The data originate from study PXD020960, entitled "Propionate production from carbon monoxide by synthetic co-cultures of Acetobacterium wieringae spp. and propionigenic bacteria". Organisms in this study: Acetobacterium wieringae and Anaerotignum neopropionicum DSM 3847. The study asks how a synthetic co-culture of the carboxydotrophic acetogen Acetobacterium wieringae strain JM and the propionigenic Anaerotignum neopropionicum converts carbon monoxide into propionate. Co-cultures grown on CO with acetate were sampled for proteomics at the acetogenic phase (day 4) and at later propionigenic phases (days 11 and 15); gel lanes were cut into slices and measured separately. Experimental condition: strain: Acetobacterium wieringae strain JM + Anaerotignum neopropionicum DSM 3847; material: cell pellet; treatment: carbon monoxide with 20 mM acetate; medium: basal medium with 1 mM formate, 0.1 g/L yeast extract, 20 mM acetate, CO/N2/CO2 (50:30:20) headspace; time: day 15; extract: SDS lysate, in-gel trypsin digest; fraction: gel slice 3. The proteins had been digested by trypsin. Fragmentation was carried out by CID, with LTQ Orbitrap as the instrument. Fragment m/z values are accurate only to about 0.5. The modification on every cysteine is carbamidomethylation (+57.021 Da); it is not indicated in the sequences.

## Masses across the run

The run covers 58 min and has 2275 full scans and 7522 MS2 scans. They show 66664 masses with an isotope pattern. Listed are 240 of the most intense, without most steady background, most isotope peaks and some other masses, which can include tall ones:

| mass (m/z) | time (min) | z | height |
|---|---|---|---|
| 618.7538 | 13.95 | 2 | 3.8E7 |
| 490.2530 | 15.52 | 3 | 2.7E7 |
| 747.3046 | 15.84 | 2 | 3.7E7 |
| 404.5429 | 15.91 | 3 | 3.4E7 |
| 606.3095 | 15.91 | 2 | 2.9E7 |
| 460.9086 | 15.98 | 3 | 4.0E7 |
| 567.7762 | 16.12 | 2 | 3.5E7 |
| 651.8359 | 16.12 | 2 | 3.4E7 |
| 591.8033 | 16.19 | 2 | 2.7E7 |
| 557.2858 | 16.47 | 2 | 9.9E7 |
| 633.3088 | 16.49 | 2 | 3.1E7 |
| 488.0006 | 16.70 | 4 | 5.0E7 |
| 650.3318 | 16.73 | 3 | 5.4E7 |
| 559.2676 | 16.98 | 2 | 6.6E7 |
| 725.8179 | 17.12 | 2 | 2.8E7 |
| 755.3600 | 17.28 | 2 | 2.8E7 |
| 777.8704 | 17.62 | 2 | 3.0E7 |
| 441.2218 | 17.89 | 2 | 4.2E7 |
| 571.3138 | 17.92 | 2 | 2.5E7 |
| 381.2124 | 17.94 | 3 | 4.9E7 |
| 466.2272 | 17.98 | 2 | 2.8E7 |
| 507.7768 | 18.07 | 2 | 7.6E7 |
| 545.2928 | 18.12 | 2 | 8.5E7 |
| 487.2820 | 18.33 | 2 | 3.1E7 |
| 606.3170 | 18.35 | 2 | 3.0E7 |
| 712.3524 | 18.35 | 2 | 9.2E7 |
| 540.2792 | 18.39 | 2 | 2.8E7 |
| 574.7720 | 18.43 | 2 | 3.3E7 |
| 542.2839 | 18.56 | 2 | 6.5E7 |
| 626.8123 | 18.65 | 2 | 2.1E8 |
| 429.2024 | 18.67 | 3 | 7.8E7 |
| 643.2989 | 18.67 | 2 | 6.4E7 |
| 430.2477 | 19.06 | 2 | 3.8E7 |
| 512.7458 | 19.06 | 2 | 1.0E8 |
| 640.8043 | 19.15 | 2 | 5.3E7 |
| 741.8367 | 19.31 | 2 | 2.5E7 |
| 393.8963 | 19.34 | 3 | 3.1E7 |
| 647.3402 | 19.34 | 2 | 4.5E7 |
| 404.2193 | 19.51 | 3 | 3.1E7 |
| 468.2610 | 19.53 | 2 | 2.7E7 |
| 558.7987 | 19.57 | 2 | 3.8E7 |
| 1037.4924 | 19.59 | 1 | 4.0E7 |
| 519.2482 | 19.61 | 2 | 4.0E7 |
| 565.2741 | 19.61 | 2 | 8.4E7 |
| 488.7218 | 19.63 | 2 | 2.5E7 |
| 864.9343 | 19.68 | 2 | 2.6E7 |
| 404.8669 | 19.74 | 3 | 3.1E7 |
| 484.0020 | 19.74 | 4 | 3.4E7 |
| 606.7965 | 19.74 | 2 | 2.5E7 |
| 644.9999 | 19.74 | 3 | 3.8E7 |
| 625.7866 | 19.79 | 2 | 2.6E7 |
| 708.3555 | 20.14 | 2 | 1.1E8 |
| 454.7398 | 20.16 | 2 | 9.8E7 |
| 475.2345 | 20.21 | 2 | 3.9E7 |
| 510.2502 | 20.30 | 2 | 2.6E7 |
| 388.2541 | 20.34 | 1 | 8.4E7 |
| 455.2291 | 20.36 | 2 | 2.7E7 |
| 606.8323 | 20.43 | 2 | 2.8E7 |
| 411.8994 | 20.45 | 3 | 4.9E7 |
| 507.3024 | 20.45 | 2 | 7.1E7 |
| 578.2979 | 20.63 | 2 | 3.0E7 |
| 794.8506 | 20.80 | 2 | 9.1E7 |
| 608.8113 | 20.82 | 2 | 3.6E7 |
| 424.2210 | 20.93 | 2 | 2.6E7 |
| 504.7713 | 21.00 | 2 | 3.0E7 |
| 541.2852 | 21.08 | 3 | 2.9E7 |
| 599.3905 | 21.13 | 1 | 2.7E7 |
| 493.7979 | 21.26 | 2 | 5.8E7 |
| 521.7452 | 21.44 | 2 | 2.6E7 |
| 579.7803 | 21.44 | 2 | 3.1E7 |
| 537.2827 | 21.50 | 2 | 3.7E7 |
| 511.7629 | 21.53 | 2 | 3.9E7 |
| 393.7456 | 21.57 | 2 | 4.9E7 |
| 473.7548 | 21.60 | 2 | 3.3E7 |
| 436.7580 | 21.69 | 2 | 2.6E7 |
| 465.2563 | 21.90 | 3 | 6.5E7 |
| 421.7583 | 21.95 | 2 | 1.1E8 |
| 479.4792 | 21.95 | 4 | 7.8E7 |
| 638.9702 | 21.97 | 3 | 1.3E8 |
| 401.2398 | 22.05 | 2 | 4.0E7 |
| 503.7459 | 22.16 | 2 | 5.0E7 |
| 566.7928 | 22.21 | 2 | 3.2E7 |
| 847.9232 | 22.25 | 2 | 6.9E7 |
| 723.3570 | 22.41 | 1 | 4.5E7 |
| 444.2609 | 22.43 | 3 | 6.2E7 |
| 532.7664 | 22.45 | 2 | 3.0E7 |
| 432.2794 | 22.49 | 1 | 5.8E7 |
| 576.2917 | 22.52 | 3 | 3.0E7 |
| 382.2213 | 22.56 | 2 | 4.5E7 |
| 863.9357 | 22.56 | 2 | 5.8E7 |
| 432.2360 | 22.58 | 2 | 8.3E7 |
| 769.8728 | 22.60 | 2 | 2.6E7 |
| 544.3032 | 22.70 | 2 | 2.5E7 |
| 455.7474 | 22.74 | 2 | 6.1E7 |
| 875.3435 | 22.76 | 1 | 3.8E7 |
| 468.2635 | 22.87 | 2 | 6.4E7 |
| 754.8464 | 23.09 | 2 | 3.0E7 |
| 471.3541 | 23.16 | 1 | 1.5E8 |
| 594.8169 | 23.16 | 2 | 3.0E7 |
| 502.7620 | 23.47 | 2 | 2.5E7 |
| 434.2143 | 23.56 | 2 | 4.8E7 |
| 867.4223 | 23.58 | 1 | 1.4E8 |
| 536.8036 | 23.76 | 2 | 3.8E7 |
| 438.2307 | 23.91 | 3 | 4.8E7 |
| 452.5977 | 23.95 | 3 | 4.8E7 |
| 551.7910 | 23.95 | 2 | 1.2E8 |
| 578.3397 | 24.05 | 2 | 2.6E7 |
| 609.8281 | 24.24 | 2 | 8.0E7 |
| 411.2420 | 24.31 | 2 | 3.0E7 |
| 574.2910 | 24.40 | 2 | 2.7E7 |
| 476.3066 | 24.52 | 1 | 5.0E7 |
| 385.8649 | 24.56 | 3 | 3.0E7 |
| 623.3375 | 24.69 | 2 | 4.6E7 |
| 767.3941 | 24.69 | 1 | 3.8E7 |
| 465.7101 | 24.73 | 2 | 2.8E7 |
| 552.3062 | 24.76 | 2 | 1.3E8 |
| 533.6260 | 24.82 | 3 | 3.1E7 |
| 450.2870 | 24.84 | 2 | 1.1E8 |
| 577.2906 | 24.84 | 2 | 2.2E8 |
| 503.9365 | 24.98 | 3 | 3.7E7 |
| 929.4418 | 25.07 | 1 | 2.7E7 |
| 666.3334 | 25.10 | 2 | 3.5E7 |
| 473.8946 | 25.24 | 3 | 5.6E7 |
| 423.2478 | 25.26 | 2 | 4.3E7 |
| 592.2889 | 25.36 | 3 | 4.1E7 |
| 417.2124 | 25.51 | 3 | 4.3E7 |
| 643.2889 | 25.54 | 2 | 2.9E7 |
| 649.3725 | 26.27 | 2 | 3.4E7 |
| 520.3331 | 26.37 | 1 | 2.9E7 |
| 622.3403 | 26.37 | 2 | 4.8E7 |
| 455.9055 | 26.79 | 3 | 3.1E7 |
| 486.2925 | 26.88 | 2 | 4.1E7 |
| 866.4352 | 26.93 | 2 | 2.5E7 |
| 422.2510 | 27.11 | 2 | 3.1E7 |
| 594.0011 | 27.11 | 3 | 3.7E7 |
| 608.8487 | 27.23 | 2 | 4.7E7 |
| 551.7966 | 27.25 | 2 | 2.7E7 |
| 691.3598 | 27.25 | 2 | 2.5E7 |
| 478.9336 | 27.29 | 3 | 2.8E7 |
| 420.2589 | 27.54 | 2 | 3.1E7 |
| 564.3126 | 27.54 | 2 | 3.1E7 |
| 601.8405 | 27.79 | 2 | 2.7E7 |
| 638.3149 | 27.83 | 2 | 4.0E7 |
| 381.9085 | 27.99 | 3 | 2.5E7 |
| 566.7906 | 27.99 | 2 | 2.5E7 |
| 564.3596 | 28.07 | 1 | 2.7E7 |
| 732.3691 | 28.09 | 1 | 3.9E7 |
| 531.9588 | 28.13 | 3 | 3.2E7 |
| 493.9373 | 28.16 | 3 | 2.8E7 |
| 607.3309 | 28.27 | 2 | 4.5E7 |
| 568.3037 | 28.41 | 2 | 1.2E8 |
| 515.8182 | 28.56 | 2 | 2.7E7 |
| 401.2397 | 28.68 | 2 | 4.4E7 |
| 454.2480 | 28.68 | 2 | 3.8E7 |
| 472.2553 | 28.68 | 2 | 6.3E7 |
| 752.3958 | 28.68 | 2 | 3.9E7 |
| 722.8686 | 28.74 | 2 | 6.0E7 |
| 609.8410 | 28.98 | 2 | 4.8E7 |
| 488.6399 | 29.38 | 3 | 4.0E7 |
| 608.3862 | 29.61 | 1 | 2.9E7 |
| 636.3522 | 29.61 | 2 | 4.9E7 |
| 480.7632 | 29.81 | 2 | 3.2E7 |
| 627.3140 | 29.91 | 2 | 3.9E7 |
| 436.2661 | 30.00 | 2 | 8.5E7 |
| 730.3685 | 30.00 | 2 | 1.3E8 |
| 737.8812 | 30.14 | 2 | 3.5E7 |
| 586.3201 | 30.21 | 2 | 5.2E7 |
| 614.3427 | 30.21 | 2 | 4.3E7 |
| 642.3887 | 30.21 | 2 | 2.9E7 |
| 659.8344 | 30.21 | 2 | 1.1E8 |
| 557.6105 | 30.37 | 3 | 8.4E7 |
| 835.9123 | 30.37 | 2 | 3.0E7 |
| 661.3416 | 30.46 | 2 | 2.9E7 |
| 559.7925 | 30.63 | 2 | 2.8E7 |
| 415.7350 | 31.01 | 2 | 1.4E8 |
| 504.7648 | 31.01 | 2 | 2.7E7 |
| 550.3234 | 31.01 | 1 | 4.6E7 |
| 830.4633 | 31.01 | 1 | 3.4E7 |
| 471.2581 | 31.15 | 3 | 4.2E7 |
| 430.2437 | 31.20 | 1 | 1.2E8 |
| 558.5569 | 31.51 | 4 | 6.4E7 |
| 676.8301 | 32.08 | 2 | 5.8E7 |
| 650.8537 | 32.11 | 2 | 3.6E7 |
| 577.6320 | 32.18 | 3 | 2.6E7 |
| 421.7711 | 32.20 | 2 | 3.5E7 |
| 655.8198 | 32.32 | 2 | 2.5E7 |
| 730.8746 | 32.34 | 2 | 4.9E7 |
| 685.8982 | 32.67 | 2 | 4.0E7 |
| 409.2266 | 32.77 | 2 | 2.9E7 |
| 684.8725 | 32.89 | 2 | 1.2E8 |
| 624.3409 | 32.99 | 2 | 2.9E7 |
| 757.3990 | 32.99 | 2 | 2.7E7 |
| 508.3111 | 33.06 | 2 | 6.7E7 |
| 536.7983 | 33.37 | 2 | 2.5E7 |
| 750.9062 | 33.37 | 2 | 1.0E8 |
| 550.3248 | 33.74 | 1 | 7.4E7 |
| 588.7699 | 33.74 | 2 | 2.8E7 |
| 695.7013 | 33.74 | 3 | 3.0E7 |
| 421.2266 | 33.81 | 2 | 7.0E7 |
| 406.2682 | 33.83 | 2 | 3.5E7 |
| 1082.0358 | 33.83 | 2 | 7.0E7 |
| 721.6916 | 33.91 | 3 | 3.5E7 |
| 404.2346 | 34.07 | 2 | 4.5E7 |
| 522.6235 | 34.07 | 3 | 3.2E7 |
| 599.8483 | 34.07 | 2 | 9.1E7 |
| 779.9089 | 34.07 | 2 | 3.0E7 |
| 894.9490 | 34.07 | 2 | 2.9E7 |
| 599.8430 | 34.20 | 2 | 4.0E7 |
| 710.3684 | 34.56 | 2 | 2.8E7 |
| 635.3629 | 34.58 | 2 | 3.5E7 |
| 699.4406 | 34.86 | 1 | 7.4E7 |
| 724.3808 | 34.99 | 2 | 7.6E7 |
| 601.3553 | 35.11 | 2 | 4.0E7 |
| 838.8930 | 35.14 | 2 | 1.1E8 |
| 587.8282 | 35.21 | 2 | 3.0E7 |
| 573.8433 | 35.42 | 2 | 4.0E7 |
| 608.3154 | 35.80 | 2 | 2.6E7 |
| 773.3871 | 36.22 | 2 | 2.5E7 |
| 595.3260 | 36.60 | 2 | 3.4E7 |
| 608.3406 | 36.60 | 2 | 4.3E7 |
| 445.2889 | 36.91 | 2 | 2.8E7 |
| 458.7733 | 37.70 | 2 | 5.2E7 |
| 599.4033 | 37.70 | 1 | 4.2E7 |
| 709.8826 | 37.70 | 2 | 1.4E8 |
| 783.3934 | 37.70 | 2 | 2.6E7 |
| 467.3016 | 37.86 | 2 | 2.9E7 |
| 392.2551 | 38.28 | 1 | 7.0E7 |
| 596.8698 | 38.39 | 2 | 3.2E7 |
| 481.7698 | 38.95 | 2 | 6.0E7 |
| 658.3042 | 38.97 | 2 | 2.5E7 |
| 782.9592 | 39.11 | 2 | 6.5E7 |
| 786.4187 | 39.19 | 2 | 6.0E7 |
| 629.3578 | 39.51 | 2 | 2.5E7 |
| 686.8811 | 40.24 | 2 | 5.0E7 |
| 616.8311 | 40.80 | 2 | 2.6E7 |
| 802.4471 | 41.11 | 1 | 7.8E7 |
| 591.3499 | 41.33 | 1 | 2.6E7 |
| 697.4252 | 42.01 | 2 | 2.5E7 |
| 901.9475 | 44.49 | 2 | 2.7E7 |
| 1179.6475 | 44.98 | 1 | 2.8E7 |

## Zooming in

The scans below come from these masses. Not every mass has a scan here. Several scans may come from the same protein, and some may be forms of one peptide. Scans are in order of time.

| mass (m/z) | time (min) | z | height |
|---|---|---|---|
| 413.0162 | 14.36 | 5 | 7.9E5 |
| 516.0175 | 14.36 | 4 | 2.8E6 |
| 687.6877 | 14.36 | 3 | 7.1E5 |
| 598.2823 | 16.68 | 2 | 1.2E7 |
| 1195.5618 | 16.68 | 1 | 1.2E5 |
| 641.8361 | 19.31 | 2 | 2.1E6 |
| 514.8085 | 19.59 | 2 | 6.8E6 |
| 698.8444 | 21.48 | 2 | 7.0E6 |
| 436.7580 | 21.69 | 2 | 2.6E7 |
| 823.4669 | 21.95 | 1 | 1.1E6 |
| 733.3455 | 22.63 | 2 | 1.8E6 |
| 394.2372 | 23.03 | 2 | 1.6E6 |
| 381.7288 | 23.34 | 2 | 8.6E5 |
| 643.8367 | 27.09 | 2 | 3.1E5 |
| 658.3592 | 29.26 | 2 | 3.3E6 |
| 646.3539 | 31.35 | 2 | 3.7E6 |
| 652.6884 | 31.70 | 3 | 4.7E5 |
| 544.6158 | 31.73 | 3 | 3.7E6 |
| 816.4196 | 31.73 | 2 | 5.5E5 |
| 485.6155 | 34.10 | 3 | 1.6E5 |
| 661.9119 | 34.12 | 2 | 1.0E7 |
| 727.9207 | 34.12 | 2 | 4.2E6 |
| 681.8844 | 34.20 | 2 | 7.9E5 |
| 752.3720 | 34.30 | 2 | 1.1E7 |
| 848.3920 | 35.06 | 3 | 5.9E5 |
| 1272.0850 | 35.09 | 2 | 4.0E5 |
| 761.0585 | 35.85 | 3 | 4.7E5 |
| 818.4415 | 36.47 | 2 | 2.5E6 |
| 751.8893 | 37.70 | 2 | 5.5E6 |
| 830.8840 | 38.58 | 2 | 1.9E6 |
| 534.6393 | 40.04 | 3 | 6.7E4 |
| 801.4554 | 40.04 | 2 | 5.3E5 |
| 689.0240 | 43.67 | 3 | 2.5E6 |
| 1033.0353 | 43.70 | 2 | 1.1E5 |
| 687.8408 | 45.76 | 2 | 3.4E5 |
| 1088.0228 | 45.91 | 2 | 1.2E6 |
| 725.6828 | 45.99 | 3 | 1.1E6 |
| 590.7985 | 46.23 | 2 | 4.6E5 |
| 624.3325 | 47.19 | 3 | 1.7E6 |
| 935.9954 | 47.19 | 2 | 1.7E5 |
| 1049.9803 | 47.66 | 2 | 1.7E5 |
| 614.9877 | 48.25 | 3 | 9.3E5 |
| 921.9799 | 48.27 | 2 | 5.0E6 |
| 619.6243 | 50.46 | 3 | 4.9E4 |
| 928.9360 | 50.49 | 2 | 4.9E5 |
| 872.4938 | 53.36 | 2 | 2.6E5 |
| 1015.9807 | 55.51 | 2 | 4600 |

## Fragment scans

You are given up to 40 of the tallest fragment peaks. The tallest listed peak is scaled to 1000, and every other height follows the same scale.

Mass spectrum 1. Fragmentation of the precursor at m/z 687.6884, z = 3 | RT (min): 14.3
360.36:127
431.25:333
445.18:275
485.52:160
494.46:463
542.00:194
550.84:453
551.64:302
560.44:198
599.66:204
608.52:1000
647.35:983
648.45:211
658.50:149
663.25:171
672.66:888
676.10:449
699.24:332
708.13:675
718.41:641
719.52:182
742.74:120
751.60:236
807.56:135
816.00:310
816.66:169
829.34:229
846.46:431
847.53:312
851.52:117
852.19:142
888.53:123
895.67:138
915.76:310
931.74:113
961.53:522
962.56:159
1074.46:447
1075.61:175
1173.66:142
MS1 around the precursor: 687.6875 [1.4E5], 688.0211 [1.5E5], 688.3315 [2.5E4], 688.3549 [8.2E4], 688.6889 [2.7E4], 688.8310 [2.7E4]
Candidate: VTAHKDHVVLDQASEAQGR
How sure: very high, 99%
Ion assignments: y3 = 360.36, y4 = 431.25, b9-H2O(2+) = 485.52, b9(2+) = 494.46, b10-H2O(2+) = 542.00, b10(2+) = 550.84, y5 = 560.44, b11(2+) = 608.52, y6 = 647.35, y6 13C = 648.45, b12(2+) = 672.66, b13(2+) = 708.13, y7 = 718.41, y7 13C = 719.52, b14(2+) = 751.60, b15(2+) = 816.00, y8-NH3 = 829.34, y8 = 846.46, b16(2+) = 851.52, b8 = 888.53, y16(2+) = 895.67, b17(2+) = 915.76, y9 = 961.53, y9 13C = 962.56, y10 = 1074.46, y10 13C = 1075.61, y11 = 1173.66

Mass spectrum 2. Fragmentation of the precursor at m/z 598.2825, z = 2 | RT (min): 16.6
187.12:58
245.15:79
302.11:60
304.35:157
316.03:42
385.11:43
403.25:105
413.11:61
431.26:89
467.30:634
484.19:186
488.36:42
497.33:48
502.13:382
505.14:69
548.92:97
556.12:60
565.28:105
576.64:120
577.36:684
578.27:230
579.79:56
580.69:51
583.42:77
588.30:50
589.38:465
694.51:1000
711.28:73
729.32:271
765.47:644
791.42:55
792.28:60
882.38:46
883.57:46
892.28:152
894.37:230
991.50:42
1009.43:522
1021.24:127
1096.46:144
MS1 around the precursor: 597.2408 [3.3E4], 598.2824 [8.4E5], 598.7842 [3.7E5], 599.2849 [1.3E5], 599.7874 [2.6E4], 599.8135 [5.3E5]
Candidate: VSDEAVQYER
How sure: very high, 99%
Ion assignments: b2 = 187.12, b3 = 302.11, y2 = 304.35, a4 = 403.25, b4-H2O = 413.11, b4 = 431.26, y3 = 467.30, b5-H2O = 484.19, b5 = 502.13, y8(2+) = 505.14, y9(2+) = 548.92, b6-H2O = 583.42, precursor-H2O(2+) = 589.38, y5 = 694.51, b7-H2O = 711.28, b7 = 729.32, y6 = 765.47, b8 = 892.28, y7 = 894.37, y8-H2O = 991.50, y8 = 1009.43, b9 = 1021.24, y9 = 1096.46

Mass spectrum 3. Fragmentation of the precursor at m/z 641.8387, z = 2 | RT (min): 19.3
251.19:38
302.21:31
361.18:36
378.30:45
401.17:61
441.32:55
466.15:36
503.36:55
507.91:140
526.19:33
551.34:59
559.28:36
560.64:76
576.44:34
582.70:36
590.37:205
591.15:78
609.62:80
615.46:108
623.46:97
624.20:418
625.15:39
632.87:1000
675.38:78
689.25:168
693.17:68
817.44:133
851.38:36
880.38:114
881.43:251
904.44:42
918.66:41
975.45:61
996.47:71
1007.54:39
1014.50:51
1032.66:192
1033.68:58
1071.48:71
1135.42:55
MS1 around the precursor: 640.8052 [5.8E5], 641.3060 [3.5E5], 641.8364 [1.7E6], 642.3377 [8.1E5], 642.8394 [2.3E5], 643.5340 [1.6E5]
Candidate: YSGGTQVSAATLK
How sure: very high, 99%
Ion assignments: b2 = 251.19, y3 = 361.18, b5 = 466.15, y5 = 503.36, y11-H2O(2+) = 507.91, y6 = 590.37, precursor-H2O(2+) = 632.87, b7-H2O = 675.38, y7 = 689.25, b7 = 693.17, y8 = 817.44, b9 = 851.38, b10-H2O = 904.44, y9 = 918.66, y10 = 975.45, y11-H2O = 1014.50, y11 = 1032.66, y11 13C = 1033.68

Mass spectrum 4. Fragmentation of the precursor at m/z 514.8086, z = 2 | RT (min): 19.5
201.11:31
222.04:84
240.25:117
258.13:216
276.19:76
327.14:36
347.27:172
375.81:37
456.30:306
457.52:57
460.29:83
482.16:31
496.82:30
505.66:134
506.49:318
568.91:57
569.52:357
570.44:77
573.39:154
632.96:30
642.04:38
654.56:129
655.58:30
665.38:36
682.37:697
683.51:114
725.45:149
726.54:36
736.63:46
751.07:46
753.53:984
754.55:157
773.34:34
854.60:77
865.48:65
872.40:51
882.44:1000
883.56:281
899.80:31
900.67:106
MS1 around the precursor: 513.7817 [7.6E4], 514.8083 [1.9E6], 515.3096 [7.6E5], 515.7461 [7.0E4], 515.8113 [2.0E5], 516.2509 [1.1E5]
Candidate: RVAEILAEK
How sure: very high, 99%
Ion assignments: y2-H2O = 258.13, y2 = 276.19, b3 = 327.14, y3 = 347.27, b4 = 456.30, y4 = 460.29, precursor-H2O(2+) = 505.66, b5 = 569.52, b5 13C = 570.44, y5 = 573.39, b6-NH3 = 665.38, b6 = 682.37, b6 13C = 683.51, a7 = 725.45, b7 = 753.53, b7 13C = 754.55, y7 = 773.34, b8-NH3 = 865.48, y8 = 872.40, b8 = 882.44, b8 13C = 883.56

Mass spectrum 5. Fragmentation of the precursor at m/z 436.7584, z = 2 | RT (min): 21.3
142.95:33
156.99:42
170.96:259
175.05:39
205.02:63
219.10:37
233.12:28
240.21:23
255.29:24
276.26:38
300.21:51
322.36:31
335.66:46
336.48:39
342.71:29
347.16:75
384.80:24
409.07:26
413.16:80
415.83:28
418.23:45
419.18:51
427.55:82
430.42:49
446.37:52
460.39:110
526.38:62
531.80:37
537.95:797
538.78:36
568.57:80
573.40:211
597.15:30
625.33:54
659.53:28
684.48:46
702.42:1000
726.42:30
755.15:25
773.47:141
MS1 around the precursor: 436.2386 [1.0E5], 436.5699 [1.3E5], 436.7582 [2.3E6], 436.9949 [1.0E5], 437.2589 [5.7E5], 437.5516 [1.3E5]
Relative to scan 4, this peptide measures about 156.10 Da lighter. The peaks in common include scan 4's y2, y3, y4, y5 and y7. Shifted by that mass: scan 4's b3 to 170.96 (b2 here), b4 to 300.21 (b3 here), b5 to 413.16 (b4 here), b6 to 526.38 (b5 here), b8 to 726.42 (b7 here).
Candidate: VAEILAEK
How sure: very high, 99%
Ion assignments: b2 = 170.96, y2 = 276.26, b3 = 300.21, y3 = 347.16, b4 = 413.16, precursor-H2O(2+) = 427.55, y4 = 460.39, b5 = 526.38, y5 = 573.40, y6-H2O = 684.48, y6 = 702.42, b7 = 726.42, y7 = 773.47

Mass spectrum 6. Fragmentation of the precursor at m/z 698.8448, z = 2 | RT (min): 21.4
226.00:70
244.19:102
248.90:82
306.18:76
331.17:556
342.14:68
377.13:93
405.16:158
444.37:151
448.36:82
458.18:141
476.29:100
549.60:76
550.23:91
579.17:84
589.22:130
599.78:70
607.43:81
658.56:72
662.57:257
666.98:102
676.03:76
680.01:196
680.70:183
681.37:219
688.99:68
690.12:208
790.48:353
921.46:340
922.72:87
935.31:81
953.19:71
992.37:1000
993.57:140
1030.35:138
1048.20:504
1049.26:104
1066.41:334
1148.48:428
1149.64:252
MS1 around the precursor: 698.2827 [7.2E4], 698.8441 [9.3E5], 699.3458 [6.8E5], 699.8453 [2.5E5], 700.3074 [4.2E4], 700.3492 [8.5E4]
Candidate: TM(ox)GVAMSSATLPSK
How sure: very high, 99%
Ion assignments: b2 = 248.90, b3 = 306.18, y3 = 331.17, a4 = 377.13, b4 = 405.16, y4 = 444.37, a5 = 448.36, b5-H2O = 458.18, b5 = 476.29, a6 = 579.17, b6-H2O = 589.22, b6 = 607.43, b7-H2O = 676.03, precursor-H2O(2+) = 690.12, y8 = 790.48, y9 = 921.46, b10-H2O = 935.31, b10 = 953.19, y10 = 992.37, y10 13C = 993.57, b11 = 1066.41, y12 = 1148.48, y12 13C = 1149.64

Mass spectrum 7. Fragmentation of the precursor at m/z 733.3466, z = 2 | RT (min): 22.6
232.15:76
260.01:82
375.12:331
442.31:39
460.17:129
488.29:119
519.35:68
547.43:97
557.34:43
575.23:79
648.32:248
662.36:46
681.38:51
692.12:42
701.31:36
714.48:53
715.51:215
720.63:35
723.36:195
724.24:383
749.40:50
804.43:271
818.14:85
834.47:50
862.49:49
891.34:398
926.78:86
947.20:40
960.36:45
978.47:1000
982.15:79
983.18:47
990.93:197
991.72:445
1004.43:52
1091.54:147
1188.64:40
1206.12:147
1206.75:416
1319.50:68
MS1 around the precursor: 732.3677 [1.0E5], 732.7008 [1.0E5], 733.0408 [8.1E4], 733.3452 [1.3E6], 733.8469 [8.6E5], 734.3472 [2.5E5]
Candidate: CVDISSGVETDGVK
How sure: very high, 99%
Ion assignments: a2 = 232.15, b2 = 260.01, b3 = 375.12, a4 = 460.17, b4 = 488.29, y5 = 519.35, a5 = 547.43, b5-H2O = 557.34, b5 = 575.23, y6 = 648.32, b6 = 662.36, b7-H2O = 701.31, precursor-H2O(2+) = 724.24, y8 = 804.43, b8 = 818.14, y9 = 891.34, b9 = 947.20, y10-H2O = 960.36, y10 = 978.47, y11 = 1091.54, y12-H2O = 1188.64, y12 = 1206.75, b13 = 1319.50

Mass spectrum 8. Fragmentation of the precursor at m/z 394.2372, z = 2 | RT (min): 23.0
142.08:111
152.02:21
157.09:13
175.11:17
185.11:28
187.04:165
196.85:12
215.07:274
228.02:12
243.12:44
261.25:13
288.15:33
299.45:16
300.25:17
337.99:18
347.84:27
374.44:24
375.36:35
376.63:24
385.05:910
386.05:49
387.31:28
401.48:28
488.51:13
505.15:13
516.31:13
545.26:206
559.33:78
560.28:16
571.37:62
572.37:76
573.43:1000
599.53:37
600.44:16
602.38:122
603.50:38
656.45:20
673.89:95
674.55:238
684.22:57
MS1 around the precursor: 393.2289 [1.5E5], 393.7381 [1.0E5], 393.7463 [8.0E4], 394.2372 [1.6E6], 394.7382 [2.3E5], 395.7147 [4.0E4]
Candidate: ITGDILR
How sure: high, 95%
Ion assignments: a2 = 187.04, b2 = 215.07, y2 = 288.15, precursor-H2O(2+) = 385.05, b4 = 387.31, y3 = 401.48, y5 = 573.43, y6-H2O = 656.45, y6 = 674.55

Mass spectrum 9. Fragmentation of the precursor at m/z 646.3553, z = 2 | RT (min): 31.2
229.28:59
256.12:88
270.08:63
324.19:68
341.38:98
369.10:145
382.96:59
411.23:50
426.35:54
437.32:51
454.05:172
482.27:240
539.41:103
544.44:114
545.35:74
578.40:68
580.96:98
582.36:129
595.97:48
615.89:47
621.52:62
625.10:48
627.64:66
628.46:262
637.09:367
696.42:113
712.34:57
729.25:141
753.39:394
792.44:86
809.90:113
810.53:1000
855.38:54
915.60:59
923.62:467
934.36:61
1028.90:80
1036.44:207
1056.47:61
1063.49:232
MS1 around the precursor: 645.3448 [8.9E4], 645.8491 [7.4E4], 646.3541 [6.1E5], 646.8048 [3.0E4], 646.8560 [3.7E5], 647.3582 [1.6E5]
Candidate: VGVIIGGGSGHEPL
How sure: very high, 99%
Ion assignments: y2 = 229.28, b3 = 256.12, b4 = 369.10, b5 = 482.27, b6 = 539.41, b7-H2O = 578.40, b13(2+) = 580.96, precursor-H2O(2+) = 637.09, y7 = 696.42, a9 = 712.34, y8 = 753.39, y9-H2O = 792.44, y9 = 810.53, y10 = 923.62, b11 = 934.36, y11 = 1036.44, b12 = 1063.49

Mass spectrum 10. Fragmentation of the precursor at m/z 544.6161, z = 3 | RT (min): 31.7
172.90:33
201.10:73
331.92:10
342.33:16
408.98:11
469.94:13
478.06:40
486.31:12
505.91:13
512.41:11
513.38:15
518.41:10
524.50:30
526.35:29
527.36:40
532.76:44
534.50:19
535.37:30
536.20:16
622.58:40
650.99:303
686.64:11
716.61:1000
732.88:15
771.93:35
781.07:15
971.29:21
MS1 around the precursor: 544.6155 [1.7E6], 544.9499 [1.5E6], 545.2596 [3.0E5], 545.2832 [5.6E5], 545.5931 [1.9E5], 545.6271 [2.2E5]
Candidate: AEMGGDLDEVVAVAKK
How sure: high, 90%
Ion assignments: a2 = 172.90, b2 = 201.10, y14(3+) = 478.06, y10-H2O(2+) = 527.36, y12(2+) = 622.58, y13(2+) = 650.99, y14(2+) = 716.61, y15-H2O(2+) = 771.93

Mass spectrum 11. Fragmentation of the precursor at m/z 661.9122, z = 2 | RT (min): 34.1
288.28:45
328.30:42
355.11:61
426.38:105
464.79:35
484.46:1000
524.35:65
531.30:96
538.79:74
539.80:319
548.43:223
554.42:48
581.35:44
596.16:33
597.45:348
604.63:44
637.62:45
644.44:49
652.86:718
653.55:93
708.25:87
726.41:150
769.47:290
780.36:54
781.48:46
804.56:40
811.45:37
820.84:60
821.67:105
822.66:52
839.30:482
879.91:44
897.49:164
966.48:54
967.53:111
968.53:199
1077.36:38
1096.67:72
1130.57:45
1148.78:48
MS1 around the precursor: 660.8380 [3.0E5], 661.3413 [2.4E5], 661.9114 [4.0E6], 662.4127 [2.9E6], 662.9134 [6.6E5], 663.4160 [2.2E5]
Candidate: LLQAQTALPVIR
How sure: very high, 99%
Ion assignments: y2 = 288.28, b3 = 355.11, b4 = 426.38, y4 = 484.46, y10-H2O(2+) = 539.80, b5 = 554.42, y5 = 597.45, precursor-H2O(2+) = 652.86, b7-H2O = 708.25, b7 = 726.41, y7 = 769.47, a8 = 811.45, b8 = 839.30, y8 = 897.49, y9 = 968.53, y10 = 1096.67, b11 = 1148.78

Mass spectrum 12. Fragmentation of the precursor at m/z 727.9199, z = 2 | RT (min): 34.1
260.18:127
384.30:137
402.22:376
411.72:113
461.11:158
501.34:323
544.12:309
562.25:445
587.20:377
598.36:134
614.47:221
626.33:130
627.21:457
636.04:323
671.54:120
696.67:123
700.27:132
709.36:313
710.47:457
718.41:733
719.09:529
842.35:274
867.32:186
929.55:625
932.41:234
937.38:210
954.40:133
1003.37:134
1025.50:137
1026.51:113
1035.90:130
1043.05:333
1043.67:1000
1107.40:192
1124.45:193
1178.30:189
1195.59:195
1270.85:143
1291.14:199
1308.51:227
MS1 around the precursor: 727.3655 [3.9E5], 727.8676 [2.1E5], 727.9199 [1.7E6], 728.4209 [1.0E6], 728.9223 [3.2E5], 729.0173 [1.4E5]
Candidate: LAGGLNSNNIVAAIK
How sure: very high, 99%
Ion assignments: y2 = 260.18, a5 or y4-H2O = 384.30, y4 = 402.22, y5 = 501.34, y6 = 614.47, y13(2+) = 636.04, y14(2+) = 671.54, b8-H2O = 709.36, precursor-H2O(2+) = 719.09, y8 = 842.35, y9 = 929.55, b10-NH3 = 937.38, b10 = 954.40, y10-H2O or a11 = 1025.50, y10 = 1043.67, b12-NH3 = 1107.40, b12 = 1124.45, b13 = 1195.59, y13 = 1270.85, b14 = 1308.51

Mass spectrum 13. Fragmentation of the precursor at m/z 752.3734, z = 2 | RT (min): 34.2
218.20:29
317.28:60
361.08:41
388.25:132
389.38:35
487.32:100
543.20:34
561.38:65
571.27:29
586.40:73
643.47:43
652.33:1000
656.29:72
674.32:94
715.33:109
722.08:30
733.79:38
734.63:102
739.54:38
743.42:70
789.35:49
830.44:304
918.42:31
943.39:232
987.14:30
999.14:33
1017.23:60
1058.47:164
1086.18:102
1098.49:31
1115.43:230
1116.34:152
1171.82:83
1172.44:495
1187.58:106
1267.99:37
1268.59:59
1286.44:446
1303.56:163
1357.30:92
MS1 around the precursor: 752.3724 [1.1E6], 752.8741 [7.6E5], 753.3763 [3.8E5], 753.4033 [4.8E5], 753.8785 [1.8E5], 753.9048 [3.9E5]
Candidate: AEMGGDLDEVVAVAK
How sure: very high, 99%
Ion assignments: y2 = 218.20, y3 = 317.28, a4 = 361.08, y4 = 388.25, y4 13C = 389.38, y5 = 487.32, b6-H2O = 543.20, y6 = 586.40, y13(2+) = 652.33, b7-H2O = 656.29, b7 = 674.32, y7 = 715.33, precursor-H2O(2+) = 743.42, b8 = 789.35, y8 = 830.44, b9 = 918.42, y9 = 943.39, b10-H2O = 999.14, b10 = 1017.23, y10 = 1058.47, y11 = 1115.43, y12 = 1172.44, b12 = 1187.58, b13-H2O = 1268.59, b13 = 1286.44, y13 = 1303.56, b14 = 1357.30

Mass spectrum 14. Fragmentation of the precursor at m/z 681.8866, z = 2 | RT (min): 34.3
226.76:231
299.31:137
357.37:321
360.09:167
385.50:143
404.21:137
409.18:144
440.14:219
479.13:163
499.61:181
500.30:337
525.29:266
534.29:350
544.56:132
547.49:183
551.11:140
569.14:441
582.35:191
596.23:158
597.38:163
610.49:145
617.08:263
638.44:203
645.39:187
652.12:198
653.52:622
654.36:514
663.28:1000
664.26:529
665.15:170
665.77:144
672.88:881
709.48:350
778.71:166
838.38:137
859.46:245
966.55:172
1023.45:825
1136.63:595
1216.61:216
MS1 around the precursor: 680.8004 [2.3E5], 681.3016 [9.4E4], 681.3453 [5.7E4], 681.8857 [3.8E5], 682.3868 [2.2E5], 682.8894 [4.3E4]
Candidate: IILGGALAGTDYAK
How sure: very high, 99%
Ion assignments: y4-NH3 = 479.13, b6 = 525.29, y12(2+) = 569.14, y5 = 597.38, a7 = 610.49, b7 = 638.44, y6 = 654.36, precursor-H2O(2+) = 672.88, b8 = 709.48, y8 = 838.38, y10 = 966.55, y11 = 1023.45, y12 = 1136.63, b13 = 1216.61

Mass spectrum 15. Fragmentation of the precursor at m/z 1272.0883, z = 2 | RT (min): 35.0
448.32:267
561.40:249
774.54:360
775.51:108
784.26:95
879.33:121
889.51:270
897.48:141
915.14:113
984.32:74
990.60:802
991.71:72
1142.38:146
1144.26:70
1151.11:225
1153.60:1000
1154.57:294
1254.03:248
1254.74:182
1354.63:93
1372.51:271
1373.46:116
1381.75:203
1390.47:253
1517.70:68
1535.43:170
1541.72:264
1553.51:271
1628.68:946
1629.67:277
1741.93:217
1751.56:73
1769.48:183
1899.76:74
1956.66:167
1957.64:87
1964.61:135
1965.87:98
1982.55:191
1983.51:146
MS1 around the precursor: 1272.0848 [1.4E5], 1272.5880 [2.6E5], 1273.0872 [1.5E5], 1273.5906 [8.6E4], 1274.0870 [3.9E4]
Candidate: LEQESGGTLSCDIYTDNVLGSER
How sure: very high, 99%
Ion assignments: y4 = 448.32, y5 = 561.40, y7 = 774.54, y7 13C = 775.51, b8-H2O = 784.26, y8 = 889.51, b9-H2O = 897.48, b10-H2O = 984.32, y9 = 990.60, y9 13C = 991.71, b11-H2O = 1144.26, y21(2+) = 1151.11, y10 = 1153.60, y10 13C = 1154.57, b13-H2O = 1372.51, b13-H2O 13C = 1373.46, y12 = 1381.75, b13 = 1390.47, y13 = 1541.72, b14 = 1553.51, y14 = 1628.68, y14 13C = 1629.67, y15 = 1741.93, b16-H2O = 1751.56, y17 = 1899.76, y18 = 1956.66, y18 13C = 1957.64, b18-NH3 = 1965.87

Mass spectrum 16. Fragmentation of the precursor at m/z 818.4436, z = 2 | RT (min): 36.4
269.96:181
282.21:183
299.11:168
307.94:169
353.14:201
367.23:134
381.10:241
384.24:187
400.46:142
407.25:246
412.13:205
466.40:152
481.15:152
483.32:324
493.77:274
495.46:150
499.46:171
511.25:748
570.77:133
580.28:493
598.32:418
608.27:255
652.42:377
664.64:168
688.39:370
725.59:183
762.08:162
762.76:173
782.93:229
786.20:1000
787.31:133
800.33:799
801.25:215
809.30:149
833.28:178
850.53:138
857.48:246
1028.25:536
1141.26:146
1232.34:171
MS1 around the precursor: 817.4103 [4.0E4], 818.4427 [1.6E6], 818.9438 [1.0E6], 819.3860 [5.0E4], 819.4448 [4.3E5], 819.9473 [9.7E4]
Candidate: FIYALGNAPATIDAAK
How sure: high, 90%
Ion assignments: b5 = 608.27, y14(2+) = 688.39, b7-NH3 = 762.08, y8 = 786.20, y8 13C = 787.31, precursor-H2O(2+) = 809.30, b8-NH3 = 833.28, y9 = 857.48, y11 = 1028.25, y12 = 1141.26, b12 = 1232.34

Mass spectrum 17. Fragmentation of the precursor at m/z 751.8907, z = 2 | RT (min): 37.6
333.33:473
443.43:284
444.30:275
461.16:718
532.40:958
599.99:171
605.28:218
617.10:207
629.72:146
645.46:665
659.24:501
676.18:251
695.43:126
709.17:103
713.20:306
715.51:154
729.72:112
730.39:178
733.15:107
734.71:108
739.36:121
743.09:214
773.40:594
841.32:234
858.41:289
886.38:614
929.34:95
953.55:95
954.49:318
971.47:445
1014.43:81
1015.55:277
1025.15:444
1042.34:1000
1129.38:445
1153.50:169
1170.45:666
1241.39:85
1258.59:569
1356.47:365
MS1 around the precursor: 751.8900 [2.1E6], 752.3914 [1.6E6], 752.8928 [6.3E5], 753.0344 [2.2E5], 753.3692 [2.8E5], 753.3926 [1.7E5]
Candidate: IMENELQLAQWK
How sure: very high, 99%
Ion assignments: y2 = 333.33, y3 = 461.16, y4 = 532.40, b5-NH3 = 599.99, b5 = 617.10, y10(2+) = 629.72, y5 = 645.46, y11(2+) = 695.43, b6 = 730.39, precursor-H2O(2+) = 743.09, y6 = 773.40, b7-NH3 = 841.32, b7 = 858.41, y7 = 886.38, b8-H2O = 953.55, b8 = 971.47, a9 = 1014.43, y8 = 1015.55, b9 = 1042.34, y9 = 1129.38, b10-NH3 = 1153.50, b10 = 1170.45, y10 = 1258.59, b11 = 1356.47

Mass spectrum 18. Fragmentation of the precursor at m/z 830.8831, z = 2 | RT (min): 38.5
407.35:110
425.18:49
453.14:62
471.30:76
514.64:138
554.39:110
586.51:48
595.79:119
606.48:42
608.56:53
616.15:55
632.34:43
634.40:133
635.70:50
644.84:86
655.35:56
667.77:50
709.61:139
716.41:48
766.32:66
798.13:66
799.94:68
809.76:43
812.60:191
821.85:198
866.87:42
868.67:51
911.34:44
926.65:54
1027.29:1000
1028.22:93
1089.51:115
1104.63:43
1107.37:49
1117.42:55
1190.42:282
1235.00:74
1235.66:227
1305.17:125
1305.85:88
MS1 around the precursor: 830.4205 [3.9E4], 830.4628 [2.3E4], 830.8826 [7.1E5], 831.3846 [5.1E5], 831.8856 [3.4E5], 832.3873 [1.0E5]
Candidate: ELLDYPCDTPYFK
How sure: very high, 99%
Ion assignments: b4-H2O = 453.14, b4 = 471.30, y8(2+) = 514.64, y4 = 554.39, y9(2+) = 595.79, a5 = 606.48, b5-H2O = 616.15, b5 = 634.40, y5 = 655.35, y12(2+) = 766.32, precursor-H2O(2+) = 821.85, y8 = 1027.29, y8 13C = 1028.22, b9-H2O = 1089.51, b9 = 1107.37, y9 = 1190.42, y10 = 1305.85

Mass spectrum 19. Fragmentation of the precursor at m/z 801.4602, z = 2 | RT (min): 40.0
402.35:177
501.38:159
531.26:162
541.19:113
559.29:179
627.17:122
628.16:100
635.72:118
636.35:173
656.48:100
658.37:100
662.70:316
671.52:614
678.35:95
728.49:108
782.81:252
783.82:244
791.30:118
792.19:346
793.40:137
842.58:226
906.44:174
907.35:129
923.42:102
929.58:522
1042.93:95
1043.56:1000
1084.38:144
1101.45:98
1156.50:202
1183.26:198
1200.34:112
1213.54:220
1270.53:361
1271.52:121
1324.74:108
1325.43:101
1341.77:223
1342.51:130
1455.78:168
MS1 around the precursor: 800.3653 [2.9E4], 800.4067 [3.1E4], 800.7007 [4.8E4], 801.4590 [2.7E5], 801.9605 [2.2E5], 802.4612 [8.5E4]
Compared with scan 12, the neutral mass is about 147.08 Da heavier. Recurring here: that scan's y4, y5, y8, y9, y10, y13 and y14(2+). Shifted by that mass: scan 12's b10 to 1101.45 (b11 here), b13 to 1342.51 (b14 here), b14 to 1455.78 (b15 here).
Candidate: FLAGGLNSNNIVAAIK
How sure: very high, 99%
Ion assignments: y4 = 402.35, y5 = 501.38, a6 = 531.26, b6-H2O = 541.19, b6 = 559.29, b7-NH3 = 656.48, y14-H2O(2+) = 662.70, y14(2+) = 671.52, y7 = 728.49, precursor-H2O(2+) = 792.19, y8 = 842.58, y9 = 929.58, y10 = 1043.56, b11-NH3 = 1084.38, b11 = 1101.45, y11 = 1156.50, y12 = 1213.54, y13 = 1270.53, b14-H2O or y14-NH3 = 1324.74, y14 = 1341.77, b14 = 1342.51, b15 = 1455.78

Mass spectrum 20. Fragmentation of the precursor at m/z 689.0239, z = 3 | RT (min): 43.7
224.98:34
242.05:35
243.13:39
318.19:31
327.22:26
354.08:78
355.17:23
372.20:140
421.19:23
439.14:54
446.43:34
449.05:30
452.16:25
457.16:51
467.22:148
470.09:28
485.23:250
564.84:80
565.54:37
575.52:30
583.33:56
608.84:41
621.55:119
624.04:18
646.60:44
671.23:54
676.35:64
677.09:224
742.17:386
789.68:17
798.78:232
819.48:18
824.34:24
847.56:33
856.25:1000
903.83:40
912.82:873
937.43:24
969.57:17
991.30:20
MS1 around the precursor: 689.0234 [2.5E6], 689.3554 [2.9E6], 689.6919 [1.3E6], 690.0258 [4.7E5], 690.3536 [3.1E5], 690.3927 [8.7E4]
Candidate: AGIIDLIQLHGDEDEATVR
How sure: very high, 99%
Ion assignments: b3 = 242.05, a4 = 327.22, y4 = 446.43, b5-H2O = 452.16, b5 = 470.09, y10(2+) = 564.84, b6 = 583.33, y11(2+) = 621.55, y12-H2O(2+) = 676.35, y13(2+) = 742.17, y14(2+) = 798.78, b8 = 824.34, y15(2+) = 856.25, y16(2+) = 912.82, y9 = 991.30

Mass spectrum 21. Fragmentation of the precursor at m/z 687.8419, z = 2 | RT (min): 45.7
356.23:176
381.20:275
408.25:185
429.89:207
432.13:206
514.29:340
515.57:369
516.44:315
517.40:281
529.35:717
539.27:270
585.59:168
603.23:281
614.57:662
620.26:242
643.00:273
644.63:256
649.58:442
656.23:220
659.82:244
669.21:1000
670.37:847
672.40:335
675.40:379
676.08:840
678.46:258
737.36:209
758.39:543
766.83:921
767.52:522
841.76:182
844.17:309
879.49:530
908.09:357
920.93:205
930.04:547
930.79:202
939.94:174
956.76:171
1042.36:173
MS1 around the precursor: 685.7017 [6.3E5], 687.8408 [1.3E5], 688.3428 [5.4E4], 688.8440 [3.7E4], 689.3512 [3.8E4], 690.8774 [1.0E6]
Candidate: IMENELQLAQW
How sure: very low, 30%
Ion assignments: b3-H2O = 356.23, y6 = 758.39, b9 = 1042.36

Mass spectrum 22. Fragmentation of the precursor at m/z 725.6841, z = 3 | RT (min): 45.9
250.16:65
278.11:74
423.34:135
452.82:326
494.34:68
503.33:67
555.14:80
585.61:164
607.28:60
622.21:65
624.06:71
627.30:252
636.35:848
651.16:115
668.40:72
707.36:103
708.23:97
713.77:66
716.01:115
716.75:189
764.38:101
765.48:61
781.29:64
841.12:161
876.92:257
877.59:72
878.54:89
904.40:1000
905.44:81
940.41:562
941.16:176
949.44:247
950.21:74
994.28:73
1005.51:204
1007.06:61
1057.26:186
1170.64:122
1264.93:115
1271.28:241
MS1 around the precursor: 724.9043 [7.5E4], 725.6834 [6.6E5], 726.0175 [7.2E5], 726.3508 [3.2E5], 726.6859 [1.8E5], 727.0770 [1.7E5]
Candidate: NYPGM(ox)TFTELTPEAIAEFK
How sure: high, 90%
Ion assignments: a2 = 250.16, b2 = 278.11, y3 = 423.34, y8(2+) = 452.82, y9(2+) = 503.33, b10(2+) = 585.61, y5 = 607.28, b11-H2O(2+) = 627.30, b11(2+) = 636.35, b15(2+) = 841.12, b16(2+) = 876.92, y8 = 904.40, y8 13C = 905.44, y17-H2O(2+) = 940.41, y17(2+) = 949.44, y9 = 1005.51, b9 = 1057.26, b10 = 1170.64, b11 = 1271.28

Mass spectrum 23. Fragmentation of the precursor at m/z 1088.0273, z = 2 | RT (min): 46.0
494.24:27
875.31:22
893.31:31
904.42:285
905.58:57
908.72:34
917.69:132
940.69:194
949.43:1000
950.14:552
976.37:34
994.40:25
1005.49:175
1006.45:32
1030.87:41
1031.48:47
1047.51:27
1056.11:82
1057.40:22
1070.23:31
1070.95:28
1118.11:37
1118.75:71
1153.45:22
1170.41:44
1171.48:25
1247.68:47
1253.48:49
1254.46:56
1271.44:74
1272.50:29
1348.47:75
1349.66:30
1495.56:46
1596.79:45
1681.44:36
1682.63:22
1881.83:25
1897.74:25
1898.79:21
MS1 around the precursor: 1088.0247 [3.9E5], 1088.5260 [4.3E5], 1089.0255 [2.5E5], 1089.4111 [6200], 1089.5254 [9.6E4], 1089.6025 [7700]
Same neutral mass as scan 22, at another charge and at about the same time. The peaks in common include that scan's b9, b10, b11, y8, y9 and y17(2+).
Candidate: NYPGM(ox)TFTELTPEAIAEFK
How sure: very high, 98%
Ion assignments: y4 = 494.24, y8 = 904.42, y8 13C = 905.58, y17-H2O(2+) = 940.69, y17(2+) = 949.43, y9 = 1005.49, y9 13C = 1006.45, y18(2+) = 1030.87, b9 = 1057.40, b10-NH3 = 1153.45, b10 = 1170.41, b10 13C = 1171.48, y11 = 1247.68, b11-H2O = 1253.48, b11-NH3 = 1254.46, b11 = 1271.44, b11 13C = 1272.50, y12 = 1348.47, y12 13C = 1349.66, y13 = 1495.56, y14 = 1596.79, b17 = 1881.83, y17 = 1897.74, y17 13C = 1898.79

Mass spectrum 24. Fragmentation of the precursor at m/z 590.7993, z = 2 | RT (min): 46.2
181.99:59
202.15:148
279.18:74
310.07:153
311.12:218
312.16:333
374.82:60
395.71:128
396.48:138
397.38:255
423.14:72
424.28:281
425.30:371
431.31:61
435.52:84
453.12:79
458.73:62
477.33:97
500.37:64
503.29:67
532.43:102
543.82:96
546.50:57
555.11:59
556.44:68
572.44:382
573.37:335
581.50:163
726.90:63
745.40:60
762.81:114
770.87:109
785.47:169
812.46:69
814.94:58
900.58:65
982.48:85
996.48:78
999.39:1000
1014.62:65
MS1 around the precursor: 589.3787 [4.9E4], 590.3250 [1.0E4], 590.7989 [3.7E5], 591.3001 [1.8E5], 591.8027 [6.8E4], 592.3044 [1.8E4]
Candidate: AIPFENLDVY
How sure: moderate, 65%
Ion assignments: y1 = 181.99, y3 = 396.48, b7 = 785.47, b8 = 900.58, b9-NH3 = 982.48, y8 = 996.48, b9 = 999.39

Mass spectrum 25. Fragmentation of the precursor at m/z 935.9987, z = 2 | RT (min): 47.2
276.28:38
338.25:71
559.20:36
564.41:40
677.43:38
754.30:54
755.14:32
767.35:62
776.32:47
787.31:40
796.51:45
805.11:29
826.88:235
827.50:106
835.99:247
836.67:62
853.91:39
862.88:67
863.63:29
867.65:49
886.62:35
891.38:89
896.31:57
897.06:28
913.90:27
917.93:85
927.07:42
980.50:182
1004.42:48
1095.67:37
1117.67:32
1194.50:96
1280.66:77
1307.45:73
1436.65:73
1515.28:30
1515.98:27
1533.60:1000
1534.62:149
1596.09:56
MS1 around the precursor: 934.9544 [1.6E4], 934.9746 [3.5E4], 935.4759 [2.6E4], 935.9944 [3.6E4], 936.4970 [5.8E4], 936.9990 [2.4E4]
Candidate: VTHPEIVDLLYSEVEK
How sure: very high, 99%
Ion assignments: y2 = 276.28, b3 = 338.25, b5 = 564.41, b6 = 677.43, y6 = 754.30, y6 13C = 755.14, y13(2+) = 767.35, b7 = 776.32, y14-H2O(2+) = 826.88, y14(2+) = 835.99, b15(2+) = 862.88, y15(2+) = 886.62, b8 = 891.38, precursor-H2O(2+) = 927.07, y8 = 980.50, b9 = 1004.42, y9 = 1095.67, b10 = 1117.67, y10 = 1194.50, b11 = 1280.66, y11 = 1307.45, y12 = 1436.65, y13 = 1533.60, y13 13C = 1534.62

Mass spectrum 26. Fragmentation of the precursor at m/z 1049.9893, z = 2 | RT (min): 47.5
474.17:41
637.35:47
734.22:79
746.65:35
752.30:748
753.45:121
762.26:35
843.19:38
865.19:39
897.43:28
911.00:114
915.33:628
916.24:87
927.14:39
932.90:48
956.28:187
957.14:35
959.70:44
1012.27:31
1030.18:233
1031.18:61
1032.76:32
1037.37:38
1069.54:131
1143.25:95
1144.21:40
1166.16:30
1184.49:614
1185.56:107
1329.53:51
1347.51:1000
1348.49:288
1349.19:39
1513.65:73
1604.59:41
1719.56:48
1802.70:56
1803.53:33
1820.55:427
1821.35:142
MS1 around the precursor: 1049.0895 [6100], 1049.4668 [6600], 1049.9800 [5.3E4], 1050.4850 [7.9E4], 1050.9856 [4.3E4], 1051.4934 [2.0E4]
Candidate: LDDEIKELLDYPCDTPY
How sure: very high, 99%
Ion assignments: y6-H2O = 734.22, y6 = 752.30, y6 13C = 753.45, b7 = 843.19, b15(2+) = 911.00, y7 = 915.33, y7 13C = 916.24, b8 = 956.28, b8 13C = 957.14, y8-H2O = 1012.27, y8 = 1030.18, y8 13C = 1031.18, b9 = 1069.54, y9 = 1143.25, y9 13C = 1144.21, b10 = 1184.49, b10 13C = 1185.56, b11-H2O = 1329.53, b11 = 1347.51, b11 13C = 1348.49, y12 = 1513.65, b13 = 1604.59, b14 = 1719.56, b15-H2O = 1802.70, b15 = 1820.55

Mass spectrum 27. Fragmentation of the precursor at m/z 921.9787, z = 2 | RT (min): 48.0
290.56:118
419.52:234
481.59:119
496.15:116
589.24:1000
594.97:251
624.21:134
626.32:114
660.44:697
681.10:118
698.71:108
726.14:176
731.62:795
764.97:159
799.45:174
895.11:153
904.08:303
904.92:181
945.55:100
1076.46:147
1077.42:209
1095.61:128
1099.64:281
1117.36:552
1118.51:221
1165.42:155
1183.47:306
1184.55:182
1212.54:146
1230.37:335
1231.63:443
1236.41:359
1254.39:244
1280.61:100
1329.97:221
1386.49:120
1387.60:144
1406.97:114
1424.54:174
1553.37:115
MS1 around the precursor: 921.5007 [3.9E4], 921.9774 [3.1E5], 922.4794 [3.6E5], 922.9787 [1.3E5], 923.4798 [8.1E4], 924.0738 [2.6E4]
Candidate: EVLDGVLGDTLAAGLEDR
How sure: very high, 99%
Ion assignments: b5-H2O = 496.15, y5 = 589.24, b6-H2O = 594.97, y6 = 660.44, b7 = 726.14, y9 = 945.55, y11 = 1117.36, y11 13C = 1118.51, b12-H2O = 1165.42, b12 = 1183.47, b12 13C = 1184.55, y12-H2O = 1212.54, y12 = 1230.37, b13-H2O = 1236.41, b13 = 1254.39, y14 = 1386.49, b15 = 1424.54

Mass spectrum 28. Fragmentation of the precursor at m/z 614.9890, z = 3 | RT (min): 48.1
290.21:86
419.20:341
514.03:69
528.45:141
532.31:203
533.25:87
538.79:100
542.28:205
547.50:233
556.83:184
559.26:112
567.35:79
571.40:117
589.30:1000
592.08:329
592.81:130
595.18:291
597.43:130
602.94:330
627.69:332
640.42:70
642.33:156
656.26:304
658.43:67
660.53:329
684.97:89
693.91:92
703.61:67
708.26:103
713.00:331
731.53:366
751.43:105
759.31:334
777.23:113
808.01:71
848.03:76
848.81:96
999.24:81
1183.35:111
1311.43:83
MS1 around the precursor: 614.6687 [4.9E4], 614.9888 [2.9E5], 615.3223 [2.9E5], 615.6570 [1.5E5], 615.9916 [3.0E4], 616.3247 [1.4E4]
Candidate: EVLDGVLGDTLAAGLEDR
How sure: very high, 99%
Ion assignments: y2 = 290.21, y3 = 419.20, b5 = 514.03, y4 = 532.31, y4 13C = 533.25, b11(2+) = 556.83, y11(2+) = 559.26, y5-H2O = 571.40, y5 = 589.30, b12(2+) = 592.08, b6-H2O = 595.18, b13(2+) = 627.69, y6-H2O = 642.33, b14(2+) = 656.26, y6 = 660.53, y14-H2O(2+) = 684.97, y14(2+) = 693.91, b15(2+) = 713.00, y7 = 731.53, y15(2+) = 751.43, b16(2+) = 777.23, y16(2+) = 808.01

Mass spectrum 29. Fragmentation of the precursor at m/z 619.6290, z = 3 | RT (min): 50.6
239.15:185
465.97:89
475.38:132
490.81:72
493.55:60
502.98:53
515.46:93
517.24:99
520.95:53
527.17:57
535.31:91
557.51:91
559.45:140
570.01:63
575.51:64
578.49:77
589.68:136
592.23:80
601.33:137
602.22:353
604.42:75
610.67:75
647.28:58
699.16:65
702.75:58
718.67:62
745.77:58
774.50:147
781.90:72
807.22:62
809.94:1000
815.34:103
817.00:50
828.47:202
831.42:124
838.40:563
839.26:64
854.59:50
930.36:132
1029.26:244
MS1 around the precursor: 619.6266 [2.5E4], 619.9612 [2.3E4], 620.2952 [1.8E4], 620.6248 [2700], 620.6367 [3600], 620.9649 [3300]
Candidate: LINDPYDVVEEM(ox)LAGY
How sure: high, 90%
Ion assignments: y2 = 239.15, b8(2+) = 465.97, b9(2+) = 515.46, b5-H2O = 535.31, b13(2+) = 774.50, b14(2+) = 809.94, y7 = 828.47, b7 = 831.42, b15(2+) = 838.40, b8 = 930.36

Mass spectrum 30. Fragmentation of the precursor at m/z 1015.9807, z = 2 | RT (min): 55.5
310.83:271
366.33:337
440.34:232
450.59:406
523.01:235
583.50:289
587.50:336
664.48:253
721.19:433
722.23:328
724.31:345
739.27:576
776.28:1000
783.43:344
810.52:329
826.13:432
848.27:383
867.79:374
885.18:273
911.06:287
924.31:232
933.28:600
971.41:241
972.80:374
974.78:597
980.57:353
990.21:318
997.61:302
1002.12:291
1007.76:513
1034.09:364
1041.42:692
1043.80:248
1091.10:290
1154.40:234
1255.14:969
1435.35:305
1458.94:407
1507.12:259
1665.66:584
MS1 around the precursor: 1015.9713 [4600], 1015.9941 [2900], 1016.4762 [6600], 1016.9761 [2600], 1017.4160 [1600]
Candidate: NYPGMTFTELTPEAIAEF
How sure: very low, 35%
Ion assignments: y3 = 366.33, b6 = 664.48, y7 = 776.28, y9 = 990.21, precursor-NH3(2+) = 1007.76, b9 = 1041.42, b10 = 1154.40, b15 = 1665.66

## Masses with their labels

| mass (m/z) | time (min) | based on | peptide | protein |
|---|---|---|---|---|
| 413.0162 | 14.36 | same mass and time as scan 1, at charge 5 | VTAHKDHVVLDQASEAQGR | dhaK |
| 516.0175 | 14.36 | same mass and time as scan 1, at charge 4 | VTAHKDHVVLDQASEAQGR | dhaK |
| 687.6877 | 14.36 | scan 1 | VTAHKDHVVLDQASEAQGR | dhaK |
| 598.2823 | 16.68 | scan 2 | VSDEAVQYER | 2,3-diketo-L-gulonate-binding periplasmic protein YiaO (A0A136WHI4) |
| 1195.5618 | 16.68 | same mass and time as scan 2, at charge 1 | VSDEAVQYER | 2,3-diketo-L-gulonate-binding periplasmic protein YiaO (A0A136WHI4) |
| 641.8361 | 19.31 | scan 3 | YSGGTQVSAATLK | nhoA |
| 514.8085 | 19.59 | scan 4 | RVAEILAEK | dhaK |
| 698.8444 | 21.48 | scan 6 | TM(ox)GVAMSSATLPSK | dhaK |
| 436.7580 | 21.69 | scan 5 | VAEILAEK | dhaK |
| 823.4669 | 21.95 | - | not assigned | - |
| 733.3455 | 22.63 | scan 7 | CVDISSGVETDGVK | trpF |
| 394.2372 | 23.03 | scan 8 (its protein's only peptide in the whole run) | ITGDILR | Ldh family oxidoreductase (A0A5D0WJB7) (rests on one peptide) |
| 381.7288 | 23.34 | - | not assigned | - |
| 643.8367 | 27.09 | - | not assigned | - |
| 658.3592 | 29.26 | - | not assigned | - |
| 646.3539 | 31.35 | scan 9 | VGVIIGGGSGHEPL | dhaK |
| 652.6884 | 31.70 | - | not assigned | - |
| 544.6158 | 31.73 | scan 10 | AEMGGDLDEVVAVAKK | dhaK |
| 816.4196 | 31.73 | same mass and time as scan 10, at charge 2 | AEMGGDLDEVVAVAKK | dhaK |
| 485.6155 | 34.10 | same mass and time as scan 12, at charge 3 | LAGGLNSNNIVAAIK | trpF |
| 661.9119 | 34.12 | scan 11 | LLQAQTALPVIR | trpF |
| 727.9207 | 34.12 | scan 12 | LAGGLNSNNIVAAIK | trpF |
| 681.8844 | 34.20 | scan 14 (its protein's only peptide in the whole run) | IILGGALAGTDYAK | Cobalamin-dependent protein (A0ABY6HF70) (rests on one peptide) |
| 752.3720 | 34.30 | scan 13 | AEMGGDLDEVVAVAK | dhaK |
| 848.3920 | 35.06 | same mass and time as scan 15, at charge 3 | LEQESGGTLSCDIYTDNVLGSER | 2,3-diketo-L-gulonate-binding periplasmic protein YiaO (A0A136WHI4) |
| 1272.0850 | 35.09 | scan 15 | LEQESGGTLSCDIYTDNVLGSER | 2,3-diketo-L-gulonate-binding periplasmic protein YiaO (A0A136WHI4) |
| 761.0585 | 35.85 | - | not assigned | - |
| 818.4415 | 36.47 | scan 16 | FIYALGNAPATIDAAK | 2,3-diketo-L-gulonate-binding periplasmic protein YiaO (A0A136WHI4) |
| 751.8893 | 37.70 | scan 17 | IMENELQLAQWK | 2,3-diketo-L-gulonate-binding periplasmic protein YiaO (A0A136WHI4) |
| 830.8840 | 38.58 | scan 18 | ELLDYPCDTPYFK | dhaK |
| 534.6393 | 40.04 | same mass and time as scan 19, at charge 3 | FLAGGLNSNNIVAAIK | trpF |
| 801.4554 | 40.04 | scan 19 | FLAGGLNSNNIVAAIK | trpF |
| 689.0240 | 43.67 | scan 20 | AGIIDLIQLHGDEDEATVR | trpF |
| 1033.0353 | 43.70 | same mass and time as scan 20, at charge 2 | AGIIDLIQLHGDEDEATVR | trpF |
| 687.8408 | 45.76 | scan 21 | IMENELQLAQW (only a guess) | 2,3-diketo-L-gulonate-binding periplasmic protein YiaO (A0A136WHI4), if the peptide is right |
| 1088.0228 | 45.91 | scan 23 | NYPGM(ox)TFTELTPEAIAEFK | 2,3-diketo-L-gulonate-binding periplasmic protein YiaO (A0A136WHI4) |
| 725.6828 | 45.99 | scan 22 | NYPGM(ox)TFTELTPEAIAEFK | 2,3-diketo-L-gulonate-binding periplasmic protein YiaO (A0A136WHI4) |
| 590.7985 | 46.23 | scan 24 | AIPFENLDVY (uncertain) | nhoA, if the peptide is right |
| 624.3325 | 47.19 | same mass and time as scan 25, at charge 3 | VTHPEIVDLLYSEVEK | 2,3-diketo-L-gulonate-binding periplasmic protein YiaO (A0A136WHI4) |
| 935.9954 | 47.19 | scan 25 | VTHPEIVDLLYSEVEK | 2,3-diketo-L-gulonate-binding periplasmic protein YiaO (A0A136WHI4) |
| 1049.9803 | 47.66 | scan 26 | LDDEIKELLDYPCDTPY | dhaK |
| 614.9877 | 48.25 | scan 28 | EVLDGVLGDTLAAGLEDR | 2,3-diketo-L-gulonate-binding periplasmic protein YiaO (A0A136WHI4) |
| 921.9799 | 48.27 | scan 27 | EVLDGVLGDTLAAGLEDR | 2,3-diketo-L-gulonate-binding periplasmic protein YiaO (A0A136WHI4) |
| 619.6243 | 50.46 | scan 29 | LINDPYDVVEEM(ox)LAGY | dhaK |
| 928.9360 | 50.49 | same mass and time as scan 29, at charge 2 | LINDPYDVVEEM(ox)LAGY | dhaK |
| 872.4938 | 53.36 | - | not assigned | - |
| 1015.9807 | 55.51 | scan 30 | NYPGMTFTELTPEAIAEF (only a guess) | 2,3-diketo-L-gulonate-binding periplasmic protein YiaO (A0A136WHI4), if the peptide is right |

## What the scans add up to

- Scans 1, 4, 5, 6, 9, 10, 13, 18, 26 and 29: 10 peptides of Dihydroxyacetone kinase subunit DhaK (dhaK, A0A5D0WI51, Acetobacterium wieringae). These scans cover residues 4-38, 51-64, 168-183, 190-203, 279-287 and 315-333 of its 335 residues.
- Scans 2, 15, 16, 17, 22, 23, 25, 27 and 28: 7 peptides of 2,3-diketo-L-gulonate-binding periplasmic protein YiaO (yiaO_1, A0A136WHI4, Anaerotignum neopropionicum). These scans cover residues 65-80, 86-108, 153-170, 205-216, 294-303, 319-337 and 351-366 of its 378 residues. Scans 21 and 30 may belong here too.
- Scans 7, 11, 12, 19 and 20: 5 peptides of N-(5'-phosphoribosyl)anthranilate isomerase (trpF, A0A5D0WWF3, Acetobacterium wieringae). These scans cover residues 73-103, 151-166 and 172-185 of its 202 residues.